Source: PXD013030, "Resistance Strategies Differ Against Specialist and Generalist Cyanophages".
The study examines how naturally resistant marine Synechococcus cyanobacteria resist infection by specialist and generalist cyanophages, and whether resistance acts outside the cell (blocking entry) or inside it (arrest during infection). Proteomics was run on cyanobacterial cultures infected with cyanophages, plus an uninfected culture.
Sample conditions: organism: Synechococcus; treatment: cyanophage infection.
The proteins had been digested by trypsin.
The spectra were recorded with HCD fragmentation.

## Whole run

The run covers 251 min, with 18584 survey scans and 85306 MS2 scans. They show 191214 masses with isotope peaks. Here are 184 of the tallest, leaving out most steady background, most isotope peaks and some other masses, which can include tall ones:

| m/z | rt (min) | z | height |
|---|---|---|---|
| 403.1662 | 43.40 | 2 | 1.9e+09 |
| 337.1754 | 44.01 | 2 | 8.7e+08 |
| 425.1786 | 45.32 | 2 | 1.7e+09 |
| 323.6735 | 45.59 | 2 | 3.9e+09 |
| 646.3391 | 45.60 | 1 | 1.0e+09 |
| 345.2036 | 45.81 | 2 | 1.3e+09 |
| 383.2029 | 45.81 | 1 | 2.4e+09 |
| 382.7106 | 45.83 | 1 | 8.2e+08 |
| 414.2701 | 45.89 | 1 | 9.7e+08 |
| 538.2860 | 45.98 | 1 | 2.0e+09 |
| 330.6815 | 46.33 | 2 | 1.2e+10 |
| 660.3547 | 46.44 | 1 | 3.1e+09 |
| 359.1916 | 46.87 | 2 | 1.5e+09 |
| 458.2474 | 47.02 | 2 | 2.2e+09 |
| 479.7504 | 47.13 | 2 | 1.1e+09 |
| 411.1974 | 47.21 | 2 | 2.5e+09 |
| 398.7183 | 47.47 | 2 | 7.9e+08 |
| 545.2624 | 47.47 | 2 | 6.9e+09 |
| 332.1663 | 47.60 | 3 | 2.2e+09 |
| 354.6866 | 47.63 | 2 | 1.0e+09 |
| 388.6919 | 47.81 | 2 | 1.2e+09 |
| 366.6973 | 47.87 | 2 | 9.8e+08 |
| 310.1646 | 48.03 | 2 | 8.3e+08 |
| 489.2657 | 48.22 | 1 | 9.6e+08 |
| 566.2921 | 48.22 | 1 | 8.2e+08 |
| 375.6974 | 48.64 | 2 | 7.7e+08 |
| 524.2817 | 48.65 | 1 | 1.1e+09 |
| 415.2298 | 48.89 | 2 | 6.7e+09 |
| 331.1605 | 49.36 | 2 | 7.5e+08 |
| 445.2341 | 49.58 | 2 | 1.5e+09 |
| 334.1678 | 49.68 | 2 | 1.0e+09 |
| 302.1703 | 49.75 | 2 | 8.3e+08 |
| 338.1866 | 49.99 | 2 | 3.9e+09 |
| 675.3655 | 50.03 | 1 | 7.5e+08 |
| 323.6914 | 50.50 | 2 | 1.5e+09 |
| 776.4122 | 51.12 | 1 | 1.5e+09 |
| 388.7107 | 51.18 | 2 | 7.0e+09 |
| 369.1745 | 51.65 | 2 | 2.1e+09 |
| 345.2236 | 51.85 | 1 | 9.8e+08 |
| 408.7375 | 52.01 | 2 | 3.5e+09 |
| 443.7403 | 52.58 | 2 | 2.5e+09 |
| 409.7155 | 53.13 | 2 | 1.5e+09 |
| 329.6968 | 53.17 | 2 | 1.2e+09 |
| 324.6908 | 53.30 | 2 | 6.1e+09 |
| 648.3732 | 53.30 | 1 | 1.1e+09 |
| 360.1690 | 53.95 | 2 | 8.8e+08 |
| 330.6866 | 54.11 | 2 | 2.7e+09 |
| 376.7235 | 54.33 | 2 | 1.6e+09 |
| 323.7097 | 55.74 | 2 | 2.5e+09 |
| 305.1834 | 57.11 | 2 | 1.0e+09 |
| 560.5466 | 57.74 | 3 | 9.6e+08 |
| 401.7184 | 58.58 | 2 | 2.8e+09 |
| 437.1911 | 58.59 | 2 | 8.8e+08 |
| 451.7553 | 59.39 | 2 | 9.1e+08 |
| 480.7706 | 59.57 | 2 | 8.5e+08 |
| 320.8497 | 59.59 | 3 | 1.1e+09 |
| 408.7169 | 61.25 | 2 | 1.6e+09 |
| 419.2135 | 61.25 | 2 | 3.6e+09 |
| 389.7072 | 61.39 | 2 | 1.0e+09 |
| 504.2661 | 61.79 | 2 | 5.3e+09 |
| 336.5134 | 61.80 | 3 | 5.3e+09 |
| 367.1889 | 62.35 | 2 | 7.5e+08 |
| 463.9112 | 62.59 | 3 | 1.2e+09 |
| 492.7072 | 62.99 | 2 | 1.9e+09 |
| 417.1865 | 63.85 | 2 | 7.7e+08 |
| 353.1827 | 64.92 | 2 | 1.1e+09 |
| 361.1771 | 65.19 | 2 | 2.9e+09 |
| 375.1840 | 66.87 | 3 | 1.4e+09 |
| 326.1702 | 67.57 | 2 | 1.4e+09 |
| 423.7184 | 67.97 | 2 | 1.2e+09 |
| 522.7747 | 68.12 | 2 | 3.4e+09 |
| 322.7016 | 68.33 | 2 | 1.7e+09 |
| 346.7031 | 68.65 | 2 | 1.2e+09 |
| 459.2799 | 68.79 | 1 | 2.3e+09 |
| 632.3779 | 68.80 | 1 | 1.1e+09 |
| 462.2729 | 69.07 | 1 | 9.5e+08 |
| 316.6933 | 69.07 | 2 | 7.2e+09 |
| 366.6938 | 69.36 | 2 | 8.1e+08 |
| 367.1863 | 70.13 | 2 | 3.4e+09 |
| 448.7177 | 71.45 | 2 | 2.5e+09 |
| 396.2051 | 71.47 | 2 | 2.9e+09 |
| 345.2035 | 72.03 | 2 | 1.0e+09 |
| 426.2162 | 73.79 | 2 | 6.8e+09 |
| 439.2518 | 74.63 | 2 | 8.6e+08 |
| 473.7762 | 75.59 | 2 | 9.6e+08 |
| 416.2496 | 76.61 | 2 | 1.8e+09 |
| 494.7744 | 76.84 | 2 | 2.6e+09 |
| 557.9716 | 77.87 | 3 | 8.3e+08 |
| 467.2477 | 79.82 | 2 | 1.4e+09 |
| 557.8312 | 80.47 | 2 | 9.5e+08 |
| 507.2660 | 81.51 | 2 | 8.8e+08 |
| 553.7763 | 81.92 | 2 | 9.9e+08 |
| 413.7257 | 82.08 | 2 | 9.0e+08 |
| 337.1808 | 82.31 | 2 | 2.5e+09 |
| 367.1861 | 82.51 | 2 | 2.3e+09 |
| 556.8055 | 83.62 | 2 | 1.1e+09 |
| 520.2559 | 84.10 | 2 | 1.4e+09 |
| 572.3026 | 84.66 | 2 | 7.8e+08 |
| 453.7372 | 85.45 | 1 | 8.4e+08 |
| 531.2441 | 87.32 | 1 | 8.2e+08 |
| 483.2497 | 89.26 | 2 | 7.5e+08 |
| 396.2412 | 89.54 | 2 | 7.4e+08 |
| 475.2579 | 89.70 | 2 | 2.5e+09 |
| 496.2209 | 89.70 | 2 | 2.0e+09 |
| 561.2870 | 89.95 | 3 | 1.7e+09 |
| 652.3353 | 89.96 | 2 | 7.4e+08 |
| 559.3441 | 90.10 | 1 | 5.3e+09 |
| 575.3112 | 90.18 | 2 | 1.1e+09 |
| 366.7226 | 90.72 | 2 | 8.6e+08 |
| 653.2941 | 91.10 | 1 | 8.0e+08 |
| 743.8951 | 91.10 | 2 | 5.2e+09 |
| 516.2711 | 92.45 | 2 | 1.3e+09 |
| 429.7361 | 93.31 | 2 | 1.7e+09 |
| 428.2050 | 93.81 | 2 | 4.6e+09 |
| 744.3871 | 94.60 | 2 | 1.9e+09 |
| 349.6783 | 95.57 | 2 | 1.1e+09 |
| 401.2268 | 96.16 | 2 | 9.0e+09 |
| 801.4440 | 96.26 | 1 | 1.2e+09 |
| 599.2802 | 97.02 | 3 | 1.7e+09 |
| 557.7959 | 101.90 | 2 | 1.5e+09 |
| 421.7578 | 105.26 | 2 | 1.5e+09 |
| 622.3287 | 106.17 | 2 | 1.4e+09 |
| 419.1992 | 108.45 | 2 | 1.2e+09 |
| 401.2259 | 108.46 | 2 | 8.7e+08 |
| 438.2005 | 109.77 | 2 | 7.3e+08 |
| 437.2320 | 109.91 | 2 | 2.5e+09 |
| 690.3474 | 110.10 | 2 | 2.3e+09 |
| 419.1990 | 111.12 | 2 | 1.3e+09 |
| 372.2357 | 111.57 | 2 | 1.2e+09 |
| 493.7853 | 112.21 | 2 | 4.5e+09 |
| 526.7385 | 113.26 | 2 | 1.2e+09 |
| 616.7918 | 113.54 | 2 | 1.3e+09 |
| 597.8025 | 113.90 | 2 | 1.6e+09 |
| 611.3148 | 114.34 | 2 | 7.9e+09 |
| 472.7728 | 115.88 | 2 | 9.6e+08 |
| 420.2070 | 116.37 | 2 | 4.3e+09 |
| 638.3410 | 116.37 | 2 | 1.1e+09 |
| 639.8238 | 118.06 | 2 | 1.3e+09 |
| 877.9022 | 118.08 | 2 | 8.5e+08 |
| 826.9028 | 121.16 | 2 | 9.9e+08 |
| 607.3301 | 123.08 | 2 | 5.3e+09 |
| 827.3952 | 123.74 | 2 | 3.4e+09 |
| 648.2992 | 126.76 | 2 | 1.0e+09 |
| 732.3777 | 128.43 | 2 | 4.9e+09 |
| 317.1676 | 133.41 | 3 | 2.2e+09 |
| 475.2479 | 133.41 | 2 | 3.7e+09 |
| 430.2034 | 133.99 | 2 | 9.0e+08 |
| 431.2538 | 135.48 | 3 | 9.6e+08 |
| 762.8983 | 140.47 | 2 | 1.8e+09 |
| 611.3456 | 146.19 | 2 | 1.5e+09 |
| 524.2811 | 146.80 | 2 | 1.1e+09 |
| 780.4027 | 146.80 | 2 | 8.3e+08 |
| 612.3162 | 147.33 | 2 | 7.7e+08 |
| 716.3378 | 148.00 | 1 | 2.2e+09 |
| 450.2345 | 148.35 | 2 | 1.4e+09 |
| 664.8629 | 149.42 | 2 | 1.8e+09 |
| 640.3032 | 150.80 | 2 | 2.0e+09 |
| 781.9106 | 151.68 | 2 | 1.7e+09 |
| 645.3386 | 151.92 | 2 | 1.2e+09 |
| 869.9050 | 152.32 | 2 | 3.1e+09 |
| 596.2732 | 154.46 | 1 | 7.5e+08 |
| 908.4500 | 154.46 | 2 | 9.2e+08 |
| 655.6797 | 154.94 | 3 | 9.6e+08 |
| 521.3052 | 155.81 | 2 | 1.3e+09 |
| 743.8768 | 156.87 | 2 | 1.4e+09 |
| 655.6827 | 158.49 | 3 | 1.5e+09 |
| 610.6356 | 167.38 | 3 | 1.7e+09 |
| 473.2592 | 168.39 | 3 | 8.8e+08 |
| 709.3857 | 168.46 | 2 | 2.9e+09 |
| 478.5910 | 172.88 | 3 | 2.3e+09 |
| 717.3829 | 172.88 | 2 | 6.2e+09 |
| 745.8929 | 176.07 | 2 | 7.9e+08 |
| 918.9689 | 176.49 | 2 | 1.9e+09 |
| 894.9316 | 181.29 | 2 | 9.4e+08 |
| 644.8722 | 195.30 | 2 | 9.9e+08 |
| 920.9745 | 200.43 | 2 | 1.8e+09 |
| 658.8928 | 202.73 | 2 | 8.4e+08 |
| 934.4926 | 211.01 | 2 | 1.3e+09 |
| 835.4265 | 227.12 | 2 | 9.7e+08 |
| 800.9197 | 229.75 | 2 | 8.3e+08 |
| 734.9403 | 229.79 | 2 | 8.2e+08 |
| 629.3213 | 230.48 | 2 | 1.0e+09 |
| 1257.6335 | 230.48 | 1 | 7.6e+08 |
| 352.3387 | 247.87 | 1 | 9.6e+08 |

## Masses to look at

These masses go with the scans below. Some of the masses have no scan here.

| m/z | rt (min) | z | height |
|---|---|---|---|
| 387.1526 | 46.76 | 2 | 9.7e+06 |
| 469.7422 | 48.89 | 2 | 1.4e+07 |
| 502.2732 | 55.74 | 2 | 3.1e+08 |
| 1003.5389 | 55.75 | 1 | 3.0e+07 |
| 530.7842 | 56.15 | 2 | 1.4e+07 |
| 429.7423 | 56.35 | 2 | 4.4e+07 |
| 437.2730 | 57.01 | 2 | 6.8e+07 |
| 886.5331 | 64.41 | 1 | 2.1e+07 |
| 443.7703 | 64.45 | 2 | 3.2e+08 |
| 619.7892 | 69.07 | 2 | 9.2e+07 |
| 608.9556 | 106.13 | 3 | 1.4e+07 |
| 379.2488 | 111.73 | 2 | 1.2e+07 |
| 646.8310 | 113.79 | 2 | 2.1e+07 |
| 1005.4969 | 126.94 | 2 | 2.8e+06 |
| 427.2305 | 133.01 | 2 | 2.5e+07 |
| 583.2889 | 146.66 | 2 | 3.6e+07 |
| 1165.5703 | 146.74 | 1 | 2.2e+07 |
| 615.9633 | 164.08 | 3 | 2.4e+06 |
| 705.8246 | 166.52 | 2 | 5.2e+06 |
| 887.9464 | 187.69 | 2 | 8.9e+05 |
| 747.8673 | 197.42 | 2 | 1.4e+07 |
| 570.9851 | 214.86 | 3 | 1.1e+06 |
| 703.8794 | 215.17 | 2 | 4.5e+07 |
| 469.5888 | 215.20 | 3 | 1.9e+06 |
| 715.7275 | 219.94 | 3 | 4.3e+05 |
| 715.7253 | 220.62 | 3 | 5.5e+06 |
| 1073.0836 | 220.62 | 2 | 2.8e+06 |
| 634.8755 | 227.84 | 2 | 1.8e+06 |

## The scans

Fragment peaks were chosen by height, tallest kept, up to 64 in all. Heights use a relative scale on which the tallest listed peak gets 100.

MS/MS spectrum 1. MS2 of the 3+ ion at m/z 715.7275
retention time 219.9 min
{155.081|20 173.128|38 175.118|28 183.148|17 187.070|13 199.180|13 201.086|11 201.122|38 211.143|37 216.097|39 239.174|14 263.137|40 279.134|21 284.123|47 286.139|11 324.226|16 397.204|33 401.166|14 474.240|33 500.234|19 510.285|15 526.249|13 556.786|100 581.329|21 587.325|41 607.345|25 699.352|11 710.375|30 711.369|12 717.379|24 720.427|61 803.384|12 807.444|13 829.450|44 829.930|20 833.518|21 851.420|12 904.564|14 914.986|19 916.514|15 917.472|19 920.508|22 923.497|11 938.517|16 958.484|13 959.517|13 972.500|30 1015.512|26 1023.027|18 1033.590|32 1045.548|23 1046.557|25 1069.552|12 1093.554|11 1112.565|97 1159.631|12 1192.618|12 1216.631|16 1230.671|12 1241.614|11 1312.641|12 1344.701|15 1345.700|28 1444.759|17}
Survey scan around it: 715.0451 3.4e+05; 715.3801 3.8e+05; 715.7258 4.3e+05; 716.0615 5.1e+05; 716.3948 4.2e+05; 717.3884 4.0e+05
Peak annotations:
int PG	155.081
y1	175.118
a2	183.148
int GE	187.070
int AE	201.086
b2	211.143
int PGE	284.123
b3	324.226
int IPGE	397.204
y4	474.240
int PGELE	526.249
y10(2+)	556.786
int PGELLA	581.329
y5	587.325
b6	607.345
b7	720.427
y7	829.450
b8	833.518
y8	958.484
y9	1015.512
b10	1033.590
y10	1112.565
y11	1241.614
y12	1312.641
Possible peptides:
  PLIPGELLAEPGELELNANR 90%

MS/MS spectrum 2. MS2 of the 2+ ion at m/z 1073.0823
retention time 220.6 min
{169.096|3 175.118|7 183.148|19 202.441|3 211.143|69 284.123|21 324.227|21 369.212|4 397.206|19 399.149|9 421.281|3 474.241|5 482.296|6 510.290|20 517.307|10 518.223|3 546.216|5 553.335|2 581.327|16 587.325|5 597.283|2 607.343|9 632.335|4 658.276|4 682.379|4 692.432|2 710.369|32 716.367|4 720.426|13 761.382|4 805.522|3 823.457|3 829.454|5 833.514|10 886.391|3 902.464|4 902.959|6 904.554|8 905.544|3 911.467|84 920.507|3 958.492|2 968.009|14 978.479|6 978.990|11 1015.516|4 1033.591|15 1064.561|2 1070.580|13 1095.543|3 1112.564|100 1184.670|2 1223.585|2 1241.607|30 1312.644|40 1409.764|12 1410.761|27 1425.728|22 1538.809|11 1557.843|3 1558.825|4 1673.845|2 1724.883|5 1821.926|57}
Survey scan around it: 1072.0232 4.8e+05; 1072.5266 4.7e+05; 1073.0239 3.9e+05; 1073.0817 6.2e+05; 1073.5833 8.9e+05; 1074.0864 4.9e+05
Same neutral mass as scan 1, at another charge. Shared peaks include that scan's y4, y5, y7, y8, y9, y10, y11 and y12.
Peak annotations:
y1	175.118
a2	183.148
b2	211.143
int PGE	284.123
b3	324.227
int IPGE	397.206
b4	421.281
y4	474.241
int PGELL	510.290
int PGELLA	581.327
y5	587.325
b6	607.343
a7	692.432
y6	716.367
b7	720.426
y7	829.454
b8	833.514
y17-H2O(2+)	902.464
y17-NH3(2+)	902.959
b9	904.554
y17(2+)	911.467
y8	958.492
y18(2+)	968.009
y9	1015.516
b10	1033.591
p-NH3(2+)	1064.561
y10-NH3	1095.543
y10	1112.564
y11	1241.607
y12	1312.644
y13	1425.728
y14	1538.809
b15	1558.825
y16	1724.883
y17	1821.926
Possible peptides:
  PLIPGELLAEPGELELNANR 99%

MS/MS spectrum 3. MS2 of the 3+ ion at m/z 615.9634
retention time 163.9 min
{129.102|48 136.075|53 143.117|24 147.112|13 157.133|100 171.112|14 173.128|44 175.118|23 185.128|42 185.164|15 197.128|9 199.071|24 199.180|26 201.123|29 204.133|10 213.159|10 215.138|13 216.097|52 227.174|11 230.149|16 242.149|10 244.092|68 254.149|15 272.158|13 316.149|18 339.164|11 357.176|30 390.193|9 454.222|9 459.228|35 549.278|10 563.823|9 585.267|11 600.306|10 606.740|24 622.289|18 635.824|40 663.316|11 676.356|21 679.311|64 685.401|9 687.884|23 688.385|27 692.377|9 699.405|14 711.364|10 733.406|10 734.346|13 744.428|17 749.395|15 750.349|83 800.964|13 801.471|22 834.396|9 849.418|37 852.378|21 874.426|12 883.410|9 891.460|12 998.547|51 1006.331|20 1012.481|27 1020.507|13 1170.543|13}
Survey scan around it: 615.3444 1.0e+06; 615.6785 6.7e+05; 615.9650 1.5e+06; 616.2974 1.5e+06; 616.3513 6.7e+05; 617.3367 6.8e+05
Peak annotations:
y1	175.118
b7(2+)	390.193
b8(2+)	454.222
b10(2+)	585.267
y5	676.356
Possible peptides:
  RGGIEHEQFDPWAFR as its M+1 isotope 35%

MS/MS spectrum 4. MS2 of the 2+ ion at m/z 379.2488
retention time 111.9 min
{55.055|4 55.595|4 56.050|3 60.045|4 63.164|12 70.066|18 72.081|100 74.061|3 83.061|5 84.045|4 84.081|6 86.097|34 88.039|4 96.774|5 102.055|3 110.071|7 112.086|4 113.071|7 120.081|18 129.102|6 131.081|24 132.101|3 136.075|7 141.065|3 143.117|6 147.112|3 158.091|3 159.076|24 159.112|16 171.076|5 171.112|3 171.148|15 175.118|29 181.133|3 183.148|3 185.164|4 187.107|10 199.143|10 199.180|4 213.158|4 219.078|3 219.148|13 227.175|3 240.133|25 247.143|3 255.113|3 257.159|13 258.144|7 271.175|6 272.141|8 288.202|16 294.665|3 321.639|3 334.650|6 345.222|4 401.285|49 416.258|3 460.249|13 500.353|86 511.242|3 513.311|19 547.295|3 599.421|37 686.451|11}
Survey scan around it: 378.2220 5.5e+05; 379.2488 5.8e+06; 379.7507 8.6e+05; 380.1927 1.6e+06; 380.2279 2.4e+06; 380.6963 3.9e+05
Peak annotations:
a1	60.045
imm(V)	72.081
imm(L/I)	86.097
imm(R-NH3)	112.086
int GI-CO	143.117
y1-NH3	158.091
int GI	171.112
y1	175.118
int IV-CO	185.164
int IL-CO	199.180
int IV	213.158
int IL	227.175
b3-H2O	240.133
b3	258.144
y2-NH3	271.175
y2	288.202
y3	401.285
y4	500.353
Possible peptides:
  SGIVILR 55%

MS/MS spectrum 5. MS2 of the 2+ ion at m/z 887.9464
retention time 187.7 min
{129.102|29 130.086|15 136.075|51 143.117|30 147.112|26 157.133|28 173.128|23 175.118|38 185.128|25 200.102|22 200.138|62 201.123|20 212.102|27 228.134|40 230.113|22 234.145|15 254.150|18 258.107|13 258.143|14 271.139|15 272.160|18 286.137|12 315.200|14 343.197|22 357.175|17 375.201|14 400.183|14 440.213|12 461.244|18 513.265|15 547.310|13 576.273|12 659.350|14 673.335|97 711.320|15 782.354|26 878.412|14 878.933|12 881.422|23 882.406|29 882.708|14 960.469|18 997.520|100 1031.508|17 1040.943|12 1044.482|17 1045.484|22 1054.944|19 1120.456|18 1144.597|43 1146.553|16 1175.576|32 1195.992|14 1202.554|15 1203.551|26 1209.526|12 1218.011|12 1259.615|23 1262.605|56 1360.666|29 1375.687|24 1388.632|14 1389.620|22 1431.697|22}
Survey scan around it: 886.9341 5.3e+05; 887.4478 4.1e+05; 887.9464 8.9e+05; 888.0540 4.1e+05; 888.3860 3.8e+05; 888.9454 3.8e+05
Peak annotations:
y1	175.118
b3-H2O	212.102
b3	230.113
int SAL-H2O	254.150
int SAL	272.160
a4	315.200
b4	343.197
p-NH3(2+)	878.933
y8	997.520
y9	1144.597
y10	1259.615
y11	1360.666
y12	1431.697
Possible peptides:
  ASALATDFPNLPIQC[+57.0215]R as its M+1 isotope 99%

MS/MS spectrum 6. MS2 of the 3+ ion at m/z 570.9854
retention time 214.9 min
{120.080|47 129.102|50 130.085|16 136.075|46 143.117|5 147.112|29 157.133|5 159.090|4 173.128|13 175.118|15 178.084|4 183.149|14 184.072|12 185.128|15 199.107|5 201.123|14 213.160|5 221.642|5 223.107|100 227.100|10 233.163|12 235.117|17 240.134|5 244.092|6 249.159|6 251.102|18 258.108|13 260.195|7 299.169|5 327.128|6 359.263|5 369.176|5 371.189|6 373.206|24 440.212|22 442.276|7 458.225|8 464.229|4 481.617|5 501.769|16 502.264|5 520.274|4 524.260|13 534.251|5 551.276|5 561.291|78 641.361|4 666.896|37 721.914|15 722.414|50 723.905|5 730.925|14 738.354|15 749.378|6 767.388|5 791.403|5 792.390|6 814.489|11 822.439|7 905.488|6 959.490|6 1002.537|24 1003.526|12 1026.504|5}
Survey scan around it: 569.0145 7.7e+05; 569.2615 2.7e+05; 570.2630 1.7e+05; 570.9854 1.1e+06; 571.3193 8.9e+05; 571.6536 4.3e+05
Peak annotations:
y1-H2O	129.102
y1-NH3	130.085
imm(Y)	136.075
y1	147.112
int LV	213.160
a2	223.107
b2	251.102
y2	260.195
int QGL	299.169
y3	359.263
y11(2+)	666.896
y12-H2O(2+)	721.914
y12-NH3(2+)	722.414
y12(2+)	730.925
Possible peptides:
  SYQGLYK[+57.0215]QLVDVLK 35%

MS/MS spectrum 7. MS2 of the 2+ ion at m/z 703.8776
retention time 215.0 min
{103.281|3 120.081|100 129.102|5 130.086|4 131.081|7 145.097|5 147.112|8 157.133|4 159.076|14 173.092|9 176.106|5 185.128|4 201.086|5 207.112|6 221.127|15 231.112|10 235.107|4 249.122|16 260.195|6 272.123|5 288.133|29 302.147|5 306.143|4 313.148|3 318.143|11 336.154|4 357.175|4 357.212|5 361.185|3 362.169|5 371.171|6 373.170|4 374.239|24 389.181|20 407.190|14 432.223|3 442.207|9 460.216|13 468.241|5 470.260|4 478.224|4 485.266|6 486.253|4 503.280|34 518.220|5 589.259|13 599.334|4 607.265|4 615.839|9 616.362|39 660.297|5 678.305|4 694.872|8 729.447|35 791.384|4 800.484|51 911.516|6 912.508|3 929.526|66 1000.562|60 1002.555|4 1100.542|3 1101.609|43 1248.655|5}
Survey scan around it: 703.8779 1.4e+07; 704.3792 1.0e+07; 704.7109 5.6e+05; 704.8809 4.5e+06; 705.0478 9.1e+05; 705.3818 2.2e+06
Peak annotations:
imm(F)	120.081
y1-H2O	129.102
y1-NH3	130.086
a2	131.081
int TA-CO	145.097
y1	147.112
int AL-CO	157.133
b2	159.076
int TA	173.092
int AL	185.128
int AE	201.086
int SF-CO	207.112
int FT-CO	221.127
int FT-H2O	231.112
int SF	235.107
int FT	249.122
y2	260.195
int AEA	272.123
b3-H2O	288.133
b3	306.143
int SFT-H2O	318.143
int SFT	336.154
int LEN	357.175
y3-NH3	357.212
int TAEA	373.170
y3	374.239
b4-H2O	389.181
b4	407.190
b5-H2O	460.216
int LLEN	470.260
b5	478.224
y4-H2O	485.266
y4-NH3	486.253
y4	503.280
b6-H2O	589.259
y5-NH3	599.334
b6	607.265
y11-H2O(2+)	615.839
y5	616.362
b7-H2O	660.297
b7	678.305
p-H2O(2+)	694.872
y6	729.447
b8	791.384
y7	800.484
y8-H2O	911.516
y8	929.526
y9	1000.562
y10	1101.609
Possible peptides:
  ASFTAEALLENLK 99%

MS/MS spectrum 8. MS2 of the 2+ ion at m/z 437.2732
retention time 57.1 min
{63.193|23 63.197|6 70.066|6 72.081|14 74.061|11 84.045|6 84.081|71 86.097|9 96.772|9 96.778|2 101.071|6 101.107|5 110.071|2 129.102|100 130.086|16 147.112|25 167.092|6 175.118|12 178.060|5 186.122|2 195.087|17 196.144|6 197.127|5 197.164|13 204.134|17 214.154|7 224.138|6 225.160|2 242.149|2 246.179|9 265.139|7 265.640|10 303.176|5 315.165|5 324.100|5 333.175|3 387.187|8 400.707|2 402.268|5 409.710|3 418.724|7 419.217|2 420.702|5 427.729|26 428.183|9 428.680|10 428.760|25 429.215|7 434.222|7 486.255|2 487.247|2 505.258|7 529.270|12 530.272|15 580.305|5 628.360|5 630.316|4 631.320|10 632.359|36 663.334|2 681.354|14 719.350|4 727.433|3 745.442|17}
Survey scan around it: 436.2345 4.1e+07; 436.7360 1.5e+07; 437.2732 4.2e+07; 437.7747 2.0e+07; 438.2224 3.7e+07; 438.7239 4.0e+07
Peak annotations:
imm(V)	72.081
imm(T)	74.061
imm(E-H2O)	84.045
imm(K-NH3)	84.081
imm(L/I)	86.097
a1	101.107
y1-H2O	129.102
y1-NH3	130.086
y1	147.112
b2-NH3	225.160
y2	246.179
int TEGV	387.187
y4	402.268
p-NH3(2+)	428.760
b6	628.360
y6	632.359
b7	727.433
y7	745.442
Possible peptides:
  KITEGVVK 98%

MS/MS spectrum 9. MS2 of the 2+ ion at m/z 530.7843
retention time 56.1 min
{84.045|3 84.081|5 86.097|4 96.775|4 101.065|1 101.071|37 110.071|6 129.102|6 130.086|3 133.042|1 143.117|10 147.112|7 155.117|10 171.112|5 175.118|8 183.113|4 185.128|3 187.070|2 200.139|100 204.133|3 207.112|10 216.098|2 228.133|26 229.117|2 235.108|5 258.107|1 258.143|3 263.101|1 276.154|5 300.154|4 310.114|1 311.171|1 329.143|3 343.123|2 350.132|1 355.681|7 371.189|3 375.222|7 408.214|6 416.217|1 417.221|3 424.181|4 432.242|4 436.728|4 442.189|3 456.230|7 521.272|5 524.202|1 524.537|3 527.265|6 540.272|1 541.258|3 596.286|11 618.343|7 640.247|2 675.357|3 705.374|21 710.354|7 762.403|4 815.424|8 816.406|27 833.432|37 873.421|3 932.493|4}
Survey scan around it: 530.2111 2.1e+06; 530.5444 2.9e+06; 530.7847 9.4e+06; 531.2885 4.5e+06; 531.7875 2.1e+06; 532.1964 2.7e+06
Peak annotations: no ion series assigned
Possible peptides: not identified

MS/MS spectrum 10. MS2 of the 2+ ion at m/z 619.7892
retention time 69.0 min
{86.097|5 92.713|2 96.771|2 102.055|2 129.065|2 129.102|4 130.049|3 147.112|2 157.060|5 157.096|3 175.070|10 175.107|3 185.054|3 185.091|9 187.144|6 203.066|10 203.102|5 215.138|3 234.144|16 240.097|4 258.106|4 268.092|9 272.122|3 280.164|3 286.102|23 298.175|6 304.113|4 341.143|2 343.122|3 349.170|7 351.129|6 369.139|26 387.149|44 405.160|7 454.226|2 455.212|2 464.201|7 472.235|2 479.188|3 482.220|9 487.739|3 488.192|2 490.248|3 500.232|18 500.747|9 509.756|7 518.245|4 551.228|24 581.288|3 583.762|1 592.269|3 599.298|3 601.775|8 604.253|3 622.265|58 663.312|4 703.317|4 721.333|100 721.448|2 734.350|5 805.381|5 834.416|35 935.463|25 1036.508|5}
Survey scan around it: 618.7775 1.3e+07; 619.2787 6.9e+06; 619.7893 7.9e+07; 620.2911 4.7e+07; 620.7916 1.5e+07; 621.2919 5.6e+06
Peak annotations:
imm(L/I)	86.097
y1-H2O	129.102
y1	147.112
a2	175.070
int TT-CO	175.107
b2-H2O	185.054
int TT-H2O	185.091
int TI-CO	187.144
b2	203.066
int TT	203.102
int TI	215.138
y2	234.144
b3-H2O	286.102
b3	304.113
y3	349.170
b4-H2O	387.149
b4	405.160
y4	464.201
a5	490.248
b5-H2O	500.232
y10-H2O(2+)	509.756
b5	518.245
y5	551.228
b6-H2O	599.298
y6-H2O	604.253
y6	622.265
y7-H2O	703.317
y7	721.333
y8	834.416
y9	935.463
y10	1036.508
Possible peptides:
  DSTTIVASDDSK 99%

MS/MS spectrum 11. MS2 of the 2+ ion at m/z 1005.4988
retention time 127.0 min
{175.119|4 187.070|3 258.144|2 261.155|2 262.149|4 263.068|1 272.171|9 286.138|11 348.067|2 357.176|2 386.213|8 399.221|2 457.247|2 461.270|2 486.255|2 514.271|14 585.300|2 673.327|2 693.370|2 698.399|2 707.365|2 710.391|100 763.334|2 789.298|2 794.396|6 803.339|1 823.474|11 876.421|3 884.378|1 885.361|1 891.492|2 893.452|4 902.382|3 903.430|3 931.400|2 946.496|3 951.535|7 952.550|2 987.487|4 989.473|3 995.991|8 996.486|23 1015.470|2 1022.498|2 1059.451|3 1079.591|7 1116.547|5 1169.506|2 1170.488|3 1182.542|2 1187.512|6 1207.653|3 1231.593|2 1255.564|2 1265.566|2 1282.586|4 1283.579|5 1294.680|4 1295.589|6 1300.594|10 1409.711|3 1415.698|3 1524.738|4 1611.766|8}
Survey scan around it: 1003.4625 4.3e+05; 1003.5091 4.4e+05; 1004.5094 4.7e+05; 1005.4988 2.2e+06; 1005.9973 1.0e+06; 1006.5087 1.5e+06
Peak annotations:
y1	175.119
b2	187.070
a3	258.144
y2	272.171
b3	286.138
y3	386.213
b4	399.221
y4	457.247
b5	486.255
y5	514.271
y7-NH3	693.370
y7	710.391
b8	803.339
y8	823.474
b9	931.400
y9	951.535
p-H2O(2+)	996.486
b10	1059.451
y10	1079.591
b11-H2O	1169.506
b11-NH3	1170.488
b11	1187.512
y11	1207.653
b12-H2O	1282.586
b12-NH3	1283.579
y12	1294.680
b12	1300.594
y13	1409.711
y14	1524.738
y15	1611.766
Possible peptides:
  GEVLSDDSQQQIPVGANPR 99%

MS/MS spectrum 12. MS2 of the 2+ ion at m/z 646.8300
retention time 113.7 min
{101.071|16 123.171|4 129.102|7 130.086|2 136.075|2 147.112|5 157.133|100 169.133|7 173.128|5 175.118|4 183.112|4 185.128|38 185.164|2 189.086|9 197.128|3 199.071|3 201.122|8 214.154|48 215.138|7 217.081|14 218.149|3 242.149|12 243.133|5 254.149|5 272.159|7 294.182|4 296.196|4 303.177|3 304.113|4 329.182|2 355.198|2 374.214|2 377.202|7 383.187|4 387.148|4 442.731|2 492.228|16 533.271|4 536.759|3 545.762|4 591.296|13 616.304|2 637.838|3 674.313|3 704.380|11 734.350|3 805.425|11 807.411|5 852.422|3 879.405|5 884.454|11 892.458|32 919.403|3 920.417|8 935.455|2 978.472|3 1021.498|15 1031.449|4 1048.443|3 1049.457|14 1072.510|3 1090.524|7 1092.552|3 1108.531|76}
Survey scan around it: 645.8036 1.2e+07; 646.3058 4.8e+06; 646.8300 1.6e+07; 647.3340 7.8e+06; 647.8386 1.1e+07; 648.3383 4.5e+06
Peak annotations:
y1-H2O	129.102
y1-NH3	130.086
y1	147.112
a2	157.133
int IS-CO	173.128
int IS-H2O	183.112
b2	185.128
int ST	189.086
int TL-H2O	197.128
int SE-H2O	199.071
int IS	201.122
int TL	215.138
int SE	217.081
b3-H2O	254.149
b3	272.159
int SES	304.113
y3	377.202
b4-H2O	383.187
y4	492.228
y10-H2O(2+)	545.762
y5	591.296
y6	704.380
y7	805.425
y8	892.458
y9	1021.498
y10-H2O	1090.524
y10	1108.531
Possible peptides:
  AISESTLVDTEK 99%

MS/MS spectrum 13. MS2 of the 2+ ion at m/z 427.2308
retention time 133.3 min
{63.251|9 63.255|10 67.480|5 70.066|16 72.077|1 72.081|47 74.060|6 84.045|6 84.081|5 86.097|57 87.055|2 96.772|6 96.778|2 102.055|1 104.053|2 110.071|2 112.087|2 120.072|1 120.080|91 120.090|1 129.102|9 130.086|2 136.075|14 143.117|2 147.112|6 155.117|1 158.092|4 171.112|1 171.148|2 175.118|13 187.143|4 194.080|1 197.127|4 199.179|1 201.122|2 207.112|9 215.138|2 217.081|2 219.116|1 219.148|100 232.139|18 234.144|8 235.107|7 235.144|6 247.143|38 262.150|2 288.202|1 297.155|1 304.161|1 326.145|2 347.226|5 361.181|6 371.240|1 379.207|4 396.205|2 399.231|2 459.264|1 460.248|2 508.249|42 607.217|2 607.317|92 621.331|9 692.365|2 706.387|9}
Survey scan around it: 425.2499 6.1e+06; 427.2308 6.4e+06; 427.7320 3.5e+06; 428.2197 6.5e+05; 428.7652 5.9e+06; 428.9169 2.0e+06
Peak annotations:
imm(V)	72.081
imm(E-H2O)	84.045
imm(E)	102.055
imm(R-NH3)	112.087
imm(F)	120.080
y1-NH3	158.092
y1	175.118
a2	219.148
y2	232.139
b2	247.143
y5(2+)	304.161
y3	361.181
y4	508.249
y5	607.317
y6	706.387
Possible peptides:
  FVVFEGR 99%

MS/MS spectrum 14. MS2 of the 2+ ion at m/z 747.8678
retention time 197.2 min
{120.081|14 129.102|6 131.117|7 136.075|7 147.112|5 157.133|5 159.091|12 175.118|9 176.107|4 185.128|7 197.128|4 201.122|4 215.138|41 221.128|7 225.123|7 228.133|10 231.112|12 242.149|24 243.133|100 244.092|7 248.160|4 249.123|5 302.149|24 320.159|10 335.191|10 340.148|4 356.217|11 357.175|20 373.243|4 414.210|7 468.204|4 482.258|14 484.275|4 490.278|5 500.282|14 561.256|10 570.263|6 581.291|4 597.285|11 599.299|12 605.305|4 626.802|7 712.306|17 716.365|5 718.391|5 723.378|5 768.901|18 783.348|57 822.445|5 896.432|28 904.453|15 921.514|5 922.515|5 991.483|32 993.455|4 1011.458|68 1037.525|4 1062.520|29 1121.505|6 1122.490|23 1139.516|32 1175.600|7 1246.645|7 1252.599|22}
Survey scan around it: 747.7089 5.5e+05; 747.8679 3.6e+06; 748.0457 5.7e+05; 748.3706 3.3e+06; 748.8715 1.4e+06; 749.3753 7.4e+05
Peak annotations:
imm(F)	120.081
y1-H2O	129.102
y1	147.112
int IA-CO	157.133
int IA	185.128
a2	215.138
b2-H2O	225.123
int IQ	242.149
b2	243.133
int QD	244.092
y2	248.160
y3	335.191
b3	356.217
int IQD	357.175
y4	482.258
b4	484.275
y10-H2O(2+)	561.256
y10(2+)	570.263
b5-H2O	581.291
y5	597.285
b5	599.299
y11(2+)	626.802
y6	712.306
y7	783.348
y8	896.432
y9-H2O	993.455
y9	1011.458
y10-H2O	1121.505
y10-NH3	1122.490
y10	1139.516
y11	1252.599
Possible peptides:
  LEIQDIADDFSTK 99%

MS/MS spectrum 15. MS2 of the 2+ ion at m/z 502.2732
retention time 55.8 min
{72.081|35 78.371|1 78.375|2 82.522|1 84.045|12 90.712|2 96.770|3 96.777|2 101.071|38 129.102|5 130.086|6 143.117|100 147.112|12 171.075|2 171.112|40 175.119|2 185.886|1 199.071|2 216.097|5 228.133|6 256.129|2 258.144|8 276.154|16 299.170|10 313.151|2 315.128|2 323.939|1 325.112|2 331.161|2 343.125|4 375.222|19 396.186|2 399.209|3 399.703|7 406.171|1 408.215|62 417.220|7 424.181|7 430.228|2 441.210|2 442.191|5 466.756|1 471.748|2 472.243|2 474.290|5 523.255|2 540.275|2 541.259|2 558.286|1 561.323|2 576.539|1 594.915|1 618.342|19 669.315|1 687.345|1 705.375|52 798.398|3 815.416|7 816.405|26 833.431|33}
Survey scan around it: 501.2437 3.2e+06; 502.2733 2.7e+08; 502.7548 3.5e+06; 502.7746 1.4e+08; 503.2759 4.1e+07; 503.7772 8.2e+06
Peak annotations:
imm(V)	72.081
imm(E-H2O)	84.045
imm(Q)	101.071
y1-H2O	129.102
y1-NH3	130.086
a2	143.117
y1	147.112
b2	171.112
int QS	216.097
int VQ	228.133
y2-H2O	258.144
y2	276.154
b3	299.170
int SGSV	331.161
y3	375.222
y8-H2O(2+)	408.215
y8(2+)	417.220
y9(2+)	466.756
y4	474.290
y5	561.323
y6	618.342
y7	705.375
y8-H2O	815.416
y8-NH3	816.405
y8	833.431
Possible peptides:
  AVQSGSVVEK 99%

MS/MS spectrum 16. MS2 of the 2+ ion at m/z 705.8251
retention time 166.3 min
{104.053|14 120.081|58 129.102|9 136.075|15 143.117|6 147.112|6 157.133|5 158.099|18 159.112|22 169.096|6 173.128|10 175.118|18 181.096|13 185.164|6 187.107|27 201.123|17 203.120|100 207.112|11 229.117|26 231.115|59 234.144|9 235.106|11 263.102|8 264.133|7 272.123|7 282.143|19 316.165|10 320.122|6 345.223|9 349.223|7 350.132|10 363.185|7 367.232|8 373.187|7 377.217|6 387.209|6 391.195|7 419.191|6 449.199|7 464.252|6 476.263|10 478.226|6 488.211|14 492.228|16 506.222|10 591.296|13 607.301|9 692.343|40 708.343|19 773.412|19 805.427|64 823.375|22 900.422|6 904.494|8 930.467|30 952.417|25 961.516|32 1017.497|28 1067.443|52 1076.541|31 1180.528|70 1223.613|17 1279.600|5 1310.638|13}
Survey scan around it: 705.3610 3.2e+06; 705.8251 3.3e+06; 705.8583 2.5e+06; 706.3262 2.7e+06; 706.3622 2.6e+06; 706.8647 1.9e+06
Peak annotations:
imm(M)	104.053
y1	175.118
a2	203.120
b2	231.115
y3	345.223
y4	476.263
y5	607.301
y6	708.343
y7	823.375
y8	952.417
y9	1067.443
y10	1180.528
y11	1279.600
Possible peptides:
  MVLDEDTMMAVR 99%

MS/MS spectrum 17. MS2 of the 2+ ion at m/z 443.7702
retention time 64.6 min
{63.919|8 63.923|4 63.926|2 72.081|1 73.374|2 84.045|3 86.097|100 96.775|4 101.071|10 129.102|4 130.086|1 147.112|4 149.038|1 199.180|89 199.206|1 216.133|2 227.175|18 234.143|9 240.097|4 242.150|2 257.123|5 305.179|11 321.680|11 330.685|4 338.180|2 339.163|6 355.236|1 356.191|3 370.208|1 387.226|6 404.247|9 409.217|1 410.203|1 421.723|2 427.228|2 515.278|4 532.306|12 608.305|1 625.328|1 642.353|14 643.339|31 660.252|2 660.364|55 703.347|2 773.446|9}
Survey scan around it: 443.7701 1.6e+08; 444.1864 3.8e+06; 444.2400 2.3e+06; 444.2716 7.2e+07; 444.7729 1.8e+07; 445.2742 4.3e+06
Peak annotations:
imm(V)	72.081
imm(Q-NH3)	84.045
imm(L/I)	86.097
imm(Q)	101.071
y1-H2O	129.102
y1-NH3	130.086
y1	147.112
a2	199.180
y2-H2O	216.133
b2	227.175
y2	234.143
int IQ	242.150
int QQ	257.123
y3	305.179
y6-H2O(2+)	321.680
y6(2+)	330.685
b3	355.236
int QQV	356.191
int IQQ	370.208
y7(2+)	387.226
y4	404.247
int QQVA	427.228
y5-NH3	515.278
y5	532.306
y6-H2O	642.353
y6-NH3	643.339
y6	660.364
y7	773.446
Possible peptides:
  LIQQVASK 99%

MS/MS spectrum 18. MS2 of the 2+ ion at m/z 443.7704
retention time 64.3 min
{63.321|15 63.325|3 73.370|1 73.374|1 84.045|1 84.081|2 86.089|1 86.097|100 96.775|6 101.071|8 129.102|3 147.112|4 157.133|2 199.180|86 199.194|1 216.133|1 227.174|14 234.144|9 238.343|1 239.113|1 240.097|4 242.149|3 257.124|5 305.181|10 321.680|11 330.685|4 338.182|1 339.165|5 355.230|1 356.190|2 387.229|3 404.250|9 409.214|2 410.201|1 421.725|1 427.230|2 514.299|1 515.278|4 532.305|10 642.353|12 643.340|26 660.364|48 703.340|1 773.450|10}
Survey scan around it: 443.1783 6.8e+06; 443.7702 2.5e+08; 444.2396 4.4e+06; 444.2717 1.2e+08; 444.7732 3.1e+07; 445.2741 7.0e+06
The same precursor as scan 17 and at about the same time. Shared peaks include that scan's y2, y3, y4, y5, y6, y6(2+), y7 and y7(2+).
Peak annotations:
imm(Q-NH3)	84.045
imm(K-NH3)	84.081
imm(L/I)	86.097
imm(Q)	101.071
y1-H2O	129.102
y1	147.112
a2	199.180
y2-H2O	216.133
b2	227.174
y2	234.144
int IQ	242.149
int QQ	257.124
y3	305.181
y6-H2O(2+)	321.680
y6(2+)	330.685
b3	355.230
int QQV	356.190
y7(2+)	387.229
y4	404.250
int QQVA	427.230
y5-H2O	514.299
y5-NH3	515.278
y5	532.305
y6-H2O	642.353
y6-NH3	643.340
y6	660.364
y7	773.450
Possible peptides:
  LIQQVASK 99%

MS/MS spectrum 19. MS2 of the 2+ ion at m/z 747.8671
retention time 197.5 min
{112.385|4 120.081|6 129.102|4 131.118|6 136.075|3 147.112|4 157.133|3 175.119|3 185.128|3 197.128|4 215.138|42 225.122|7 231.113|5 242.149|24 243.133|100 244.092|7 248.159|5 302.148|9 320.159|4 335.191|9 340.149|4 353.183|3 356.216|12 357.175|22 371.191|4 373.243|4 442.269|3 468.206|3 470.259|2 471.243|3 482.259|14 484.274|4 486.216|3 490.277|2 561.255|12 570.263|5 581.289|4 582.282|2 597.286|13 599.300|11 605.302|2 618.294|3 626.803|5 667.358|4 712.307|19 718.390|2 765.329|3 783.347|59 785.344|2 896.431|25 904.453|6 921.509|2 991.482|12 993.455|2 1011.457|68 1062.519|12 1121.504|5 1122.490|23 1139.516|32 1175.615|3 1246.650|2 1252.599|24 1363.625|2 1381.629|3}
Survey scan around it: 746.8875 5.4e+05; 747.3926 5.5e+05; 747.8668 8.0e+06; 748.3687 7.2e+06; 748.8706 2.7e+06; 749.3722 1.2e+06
Same precursor as scan 14 and at about the same time. Shared peaks include that scan's y6, y7, y8, y9, y10, y10(2+), y11 and y11(2+).
Peak annotations:
imm(F)	120.081
y1-H2O	129.102
y1	147.112
int IA-CO	157.133
int IA	185.128
a2	215.138
b2-H2O	225.122
int IQ	242.149
b2	243.133
int QD	244.092
y2	248.159
y3	335.191
int EIQ-H2O	353.183
b3	356.216
int IQD	357.175
int EIQ	371.191
int IQDI	470.259
y4	482.259
b4	484.274
int EIQD	486.216
y10-H2O(2+)	561.255
y10(2+)	570.263
b5-H2O	581.289
y5	597.286
b5	599.300
y11-NH3(2+)	618.294
y11(2+)	626.803
y6	712.307
y7	783.347
y8	896.431
y9-H2O	993.455
y9	1011.457
y10-H2O	1121.504
y10-NH3	1122.490
y10	1139.516
y11	1252.599
y12-H2O	1363.625
y12	1381.629
Possible peptides:
  LEIQDIADDFSTK 99%

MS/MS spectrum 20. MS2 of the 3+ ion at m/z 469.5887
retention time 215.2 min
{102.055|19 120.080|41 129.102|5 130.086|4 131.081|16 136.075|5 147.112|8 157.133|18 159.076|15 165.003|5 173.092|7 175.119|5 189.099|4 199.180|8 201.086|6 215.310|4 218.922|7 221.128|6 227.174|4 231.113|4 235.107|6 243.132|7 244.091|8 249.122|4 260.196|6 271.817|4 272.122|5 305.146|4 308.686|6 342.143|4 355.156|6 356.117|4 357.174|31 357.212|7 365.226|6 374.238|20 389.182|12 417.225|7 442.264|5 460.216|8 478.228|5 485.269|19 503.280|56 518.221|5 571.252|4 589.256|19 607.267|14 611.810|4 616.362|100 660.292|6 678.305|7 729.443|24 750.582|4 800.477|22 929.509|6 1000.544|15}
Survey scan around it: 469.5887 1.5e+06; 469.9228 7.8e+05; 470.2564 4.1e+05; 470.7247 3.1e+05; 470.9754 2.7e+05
Same neutral mass as scan 7, in a different charge state and at about the same time. Recurring here: scan 7's y2, y3, y4, y5, y6, y7, y8 and y9.
Peak annotations:
imm(E)	102.055
imm(F)	120.080
y1-H2O	129.102
y1-NH3	130.086
a2	131.081
y1	147.112
b2	159.076
int TA	173.092
int LL-CO	199.180
int AE	201.086
int FT-CO	221.128
int LL	227.174
int FT-H2O	231.113
int SF	235.107
int LE	243.132
int EN	244.091
int FT	249.122
y2	260.196
int AEA	272.122
y5(2+)	308.686
int LEN	357.174
y3-NH3	357.212
y6(2+)	365.226
y3	374.238
b4-H2O	389.182
b5-H2O	460.216
b5	478.228
y4-H2O	485.269
y4	503.280
b6-H2O	589.256
b6	607.267
y5	616.362
b7-H2O	660.292
b7	678.305
y6	729.443
y7	800.477
y8	929.509
y9	1000.544
Possible peptides:
  ASFTAEALLENLK 99%

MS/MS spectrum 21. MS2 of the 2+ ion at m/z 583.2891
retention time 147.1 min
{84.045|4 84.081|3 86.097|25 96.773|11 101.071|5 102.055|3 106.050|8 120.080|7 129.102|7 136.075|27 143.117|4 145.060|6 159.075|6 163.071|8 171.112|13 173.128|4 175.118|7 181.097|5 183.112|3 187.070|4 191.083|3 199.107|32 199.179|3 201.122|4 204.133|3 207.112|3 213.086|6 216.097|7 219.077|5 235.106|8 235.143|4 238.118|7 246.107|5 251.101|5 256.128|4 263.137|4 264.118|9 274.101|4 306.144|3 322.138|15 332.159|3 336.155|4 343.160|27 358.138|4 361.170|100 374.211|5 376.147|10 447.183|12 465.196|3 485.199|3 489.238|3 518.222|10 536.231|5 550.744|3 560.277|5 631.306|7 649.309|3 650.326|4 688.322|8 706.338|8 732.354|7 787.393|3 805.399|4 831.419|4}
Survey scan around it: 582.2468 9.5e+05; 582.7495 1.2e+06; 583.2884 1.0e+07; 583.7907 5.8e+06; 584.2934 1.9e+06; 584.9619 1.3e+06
Peak annotations:
imm(E-H2O)	84.045
imm(L/I)	86.097
a1	102.055
y1	106.050
imm(Y)	136.075
int LG-CO	143.117
y2-H2O	145.060
int TG	159.075
y2	163.071
int LG	171.112
int PT-H2O	181.097
int PT	199.107
int YA-CO	207.112
b2-H2O	213.086
int YA	235.106
int PTG-H2O	238.118
y3-H2O	246.107
int PTG	256.128
y3	264.118
int YAA	306.144
int TYA	336.155
y4-H2O	343.160
y4	361.170
b3-H2O	376.147
b4-H2O	447.183
b4	465.196
b5-H2O	518.222
b5	536.231
b6-H2O	631.306
b6	649.309
b7-H2O	688.322
b7	706.338
b8-H2O	787.393
b8	805.399
Possible peptides:
  ETYAALGVPTGS 99%

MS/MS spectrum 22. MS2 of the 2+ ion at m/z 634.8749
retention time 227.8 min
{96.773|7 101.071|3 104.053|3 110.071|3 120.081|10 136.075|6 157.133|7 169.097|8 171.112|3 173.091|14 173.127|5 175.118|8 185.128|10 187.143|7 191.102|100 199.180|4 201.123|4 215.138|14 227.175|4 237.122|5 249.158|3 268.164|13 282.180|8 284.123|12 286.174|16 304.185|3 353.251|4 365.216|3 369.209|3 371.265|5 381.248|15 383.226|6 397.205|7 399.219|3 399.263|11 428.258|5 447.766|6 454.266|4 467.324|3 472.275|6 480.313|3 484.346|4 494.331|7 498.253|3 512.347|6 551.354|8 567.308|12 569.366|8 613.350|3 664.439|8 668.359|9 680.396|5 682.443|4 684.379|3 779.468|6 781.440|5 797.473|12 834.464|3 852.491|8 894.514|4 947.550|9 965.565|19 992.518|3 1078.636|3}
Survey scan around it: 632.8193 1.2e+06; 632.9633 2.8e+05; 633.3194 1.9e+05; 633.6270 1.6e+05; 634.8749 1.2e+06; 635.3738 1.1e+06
Peak annotations:
a2	157.133
int PA	169.097
int LG	171.112
y2-H2O	173.091
b2	185.128
int TL-CO	187.143
y2	191.102
int LL-CO	199.180
int TL	215.138
int LL	227.175
b3-H2O	268.164
int PAI	282.180
int DPA	284.123
b3	286.174
y3	304.185
a4	371.265
b4-H2O	381.248
int PAIT	383.226
int LDPA	397.205
int LGLD	399.219
b4	399.263
y5-H2O	454.266
y5	472.275
a5	484.346
b5-H2O	494.331
b5	512.347
b6-H2O	551.354
b6	569.366
b7-H2O	664.439
b7	682.443
b8-H2O	779.468
b8	797.473
y9-H2O	852.491
b9	894.514
b10-H2O	947.550
b10	965.565
b11	1078.636
Possible peptides:
  LATLLGLDPAITA 99%

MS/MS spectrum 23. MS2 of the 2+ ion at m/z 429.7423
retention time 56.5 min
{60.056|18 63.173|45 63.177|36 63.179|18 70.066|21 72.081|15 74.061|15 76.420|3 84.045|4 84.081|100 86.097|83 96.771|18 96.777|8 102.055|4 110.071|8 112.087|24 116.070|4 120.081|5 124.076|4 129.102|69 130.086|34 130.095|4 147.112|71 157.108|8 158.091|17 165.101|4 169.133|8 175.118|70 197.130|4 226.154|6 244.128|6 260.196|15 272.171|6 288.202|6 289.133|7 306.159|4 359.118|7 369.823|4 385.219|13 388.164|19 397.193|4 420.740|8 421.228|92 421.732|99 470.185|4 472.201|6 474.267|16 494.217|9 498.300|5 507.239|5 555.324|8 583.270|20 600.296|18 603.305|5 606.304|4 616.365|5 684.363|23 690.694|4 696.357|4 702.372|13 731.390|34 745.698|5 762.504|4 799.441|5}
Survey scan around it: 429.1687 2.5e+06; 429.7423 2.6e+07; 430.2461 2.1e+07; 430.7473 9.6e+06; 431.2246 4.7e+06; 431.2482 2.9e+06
Peak annotations:
imm(V)	72.081
imm(E-H2O)	84.045
imm(L/I)	86.097
imm(E)	102.055
imm(R-NH3)	112.087
y1-H2O	157.108
y1-NH3	158.091
y1	175.118
b3	385.219
p-H2O(2+)	420.740
p-NH3(2+)	421.228
p-NH3(2+) iso1	421.732
y4	474.267
b4	498.300
b5	555.324
y5	603.305
b6	684.363
y6	702.372
Possible peptides:
  RVEIGER 99%

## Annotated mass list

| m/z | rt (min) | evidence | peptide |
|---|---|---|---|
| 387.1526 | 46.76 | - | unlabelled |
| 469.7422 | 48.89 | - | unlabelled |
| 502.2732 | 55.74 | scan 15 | AVQSGSVVEK |
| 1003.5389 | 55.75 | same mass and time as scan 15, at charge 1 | AVQSGSVVEK |
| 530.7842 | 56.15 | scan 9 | unlabelled |
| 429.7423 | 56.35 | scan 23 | RVEIGER |
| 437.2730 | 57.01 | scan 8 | KITEGVVK |
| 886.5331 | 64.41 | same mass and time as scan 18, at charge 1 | LIQQVASK |
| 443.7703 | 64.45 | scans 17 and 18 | LIQQVASK |
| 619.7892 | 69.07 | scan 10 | DSTTIVASDDSK |
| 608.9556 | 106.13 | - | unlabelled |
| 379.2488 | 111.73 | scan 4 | SGIVILR (uncertain) |
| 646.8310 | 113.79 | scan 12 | AISESTLVDTEK |
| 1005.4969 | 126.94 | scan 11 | GEVLSDDSQQQIPVGANPR |
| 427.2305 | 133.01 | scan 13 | FVVFEGR |
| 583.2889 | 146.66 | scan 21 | ETYAALGVPTGS |
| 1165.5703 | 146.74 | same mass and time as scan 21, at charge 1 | ETYAALGVPTGS |
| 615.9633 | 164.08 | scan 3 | RGGIEHEQFDPWAFR as its M+1 isotope (only a guess) |
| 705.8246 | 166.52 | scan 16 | MVLDEDTMMAVR |
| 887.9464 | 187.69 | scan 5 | ASALATDFPNLPIQC[+57.0215]R as its M+1 isotope |
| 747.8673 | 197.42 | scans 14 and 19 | LEIQDIADDFSTK |
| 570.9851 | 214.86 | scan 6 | SYQGLYK[+57.0215]QLVDVLK (only a guess) |
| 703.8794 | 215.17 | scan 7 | ASFTAEALLENLK |
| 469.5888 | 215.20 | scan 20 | ASFTAEALLENLK |
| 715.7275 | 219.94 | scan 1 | PLIPGELLAEPGELELNANR |
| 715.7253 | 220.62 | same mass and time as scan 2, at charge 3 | PLIPGELLAEPGELELNANR |
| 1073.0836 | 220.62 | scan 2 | PLIPGELLAEPGELELNANR |
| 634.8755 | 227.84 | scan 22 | LATLLGLDPAITA |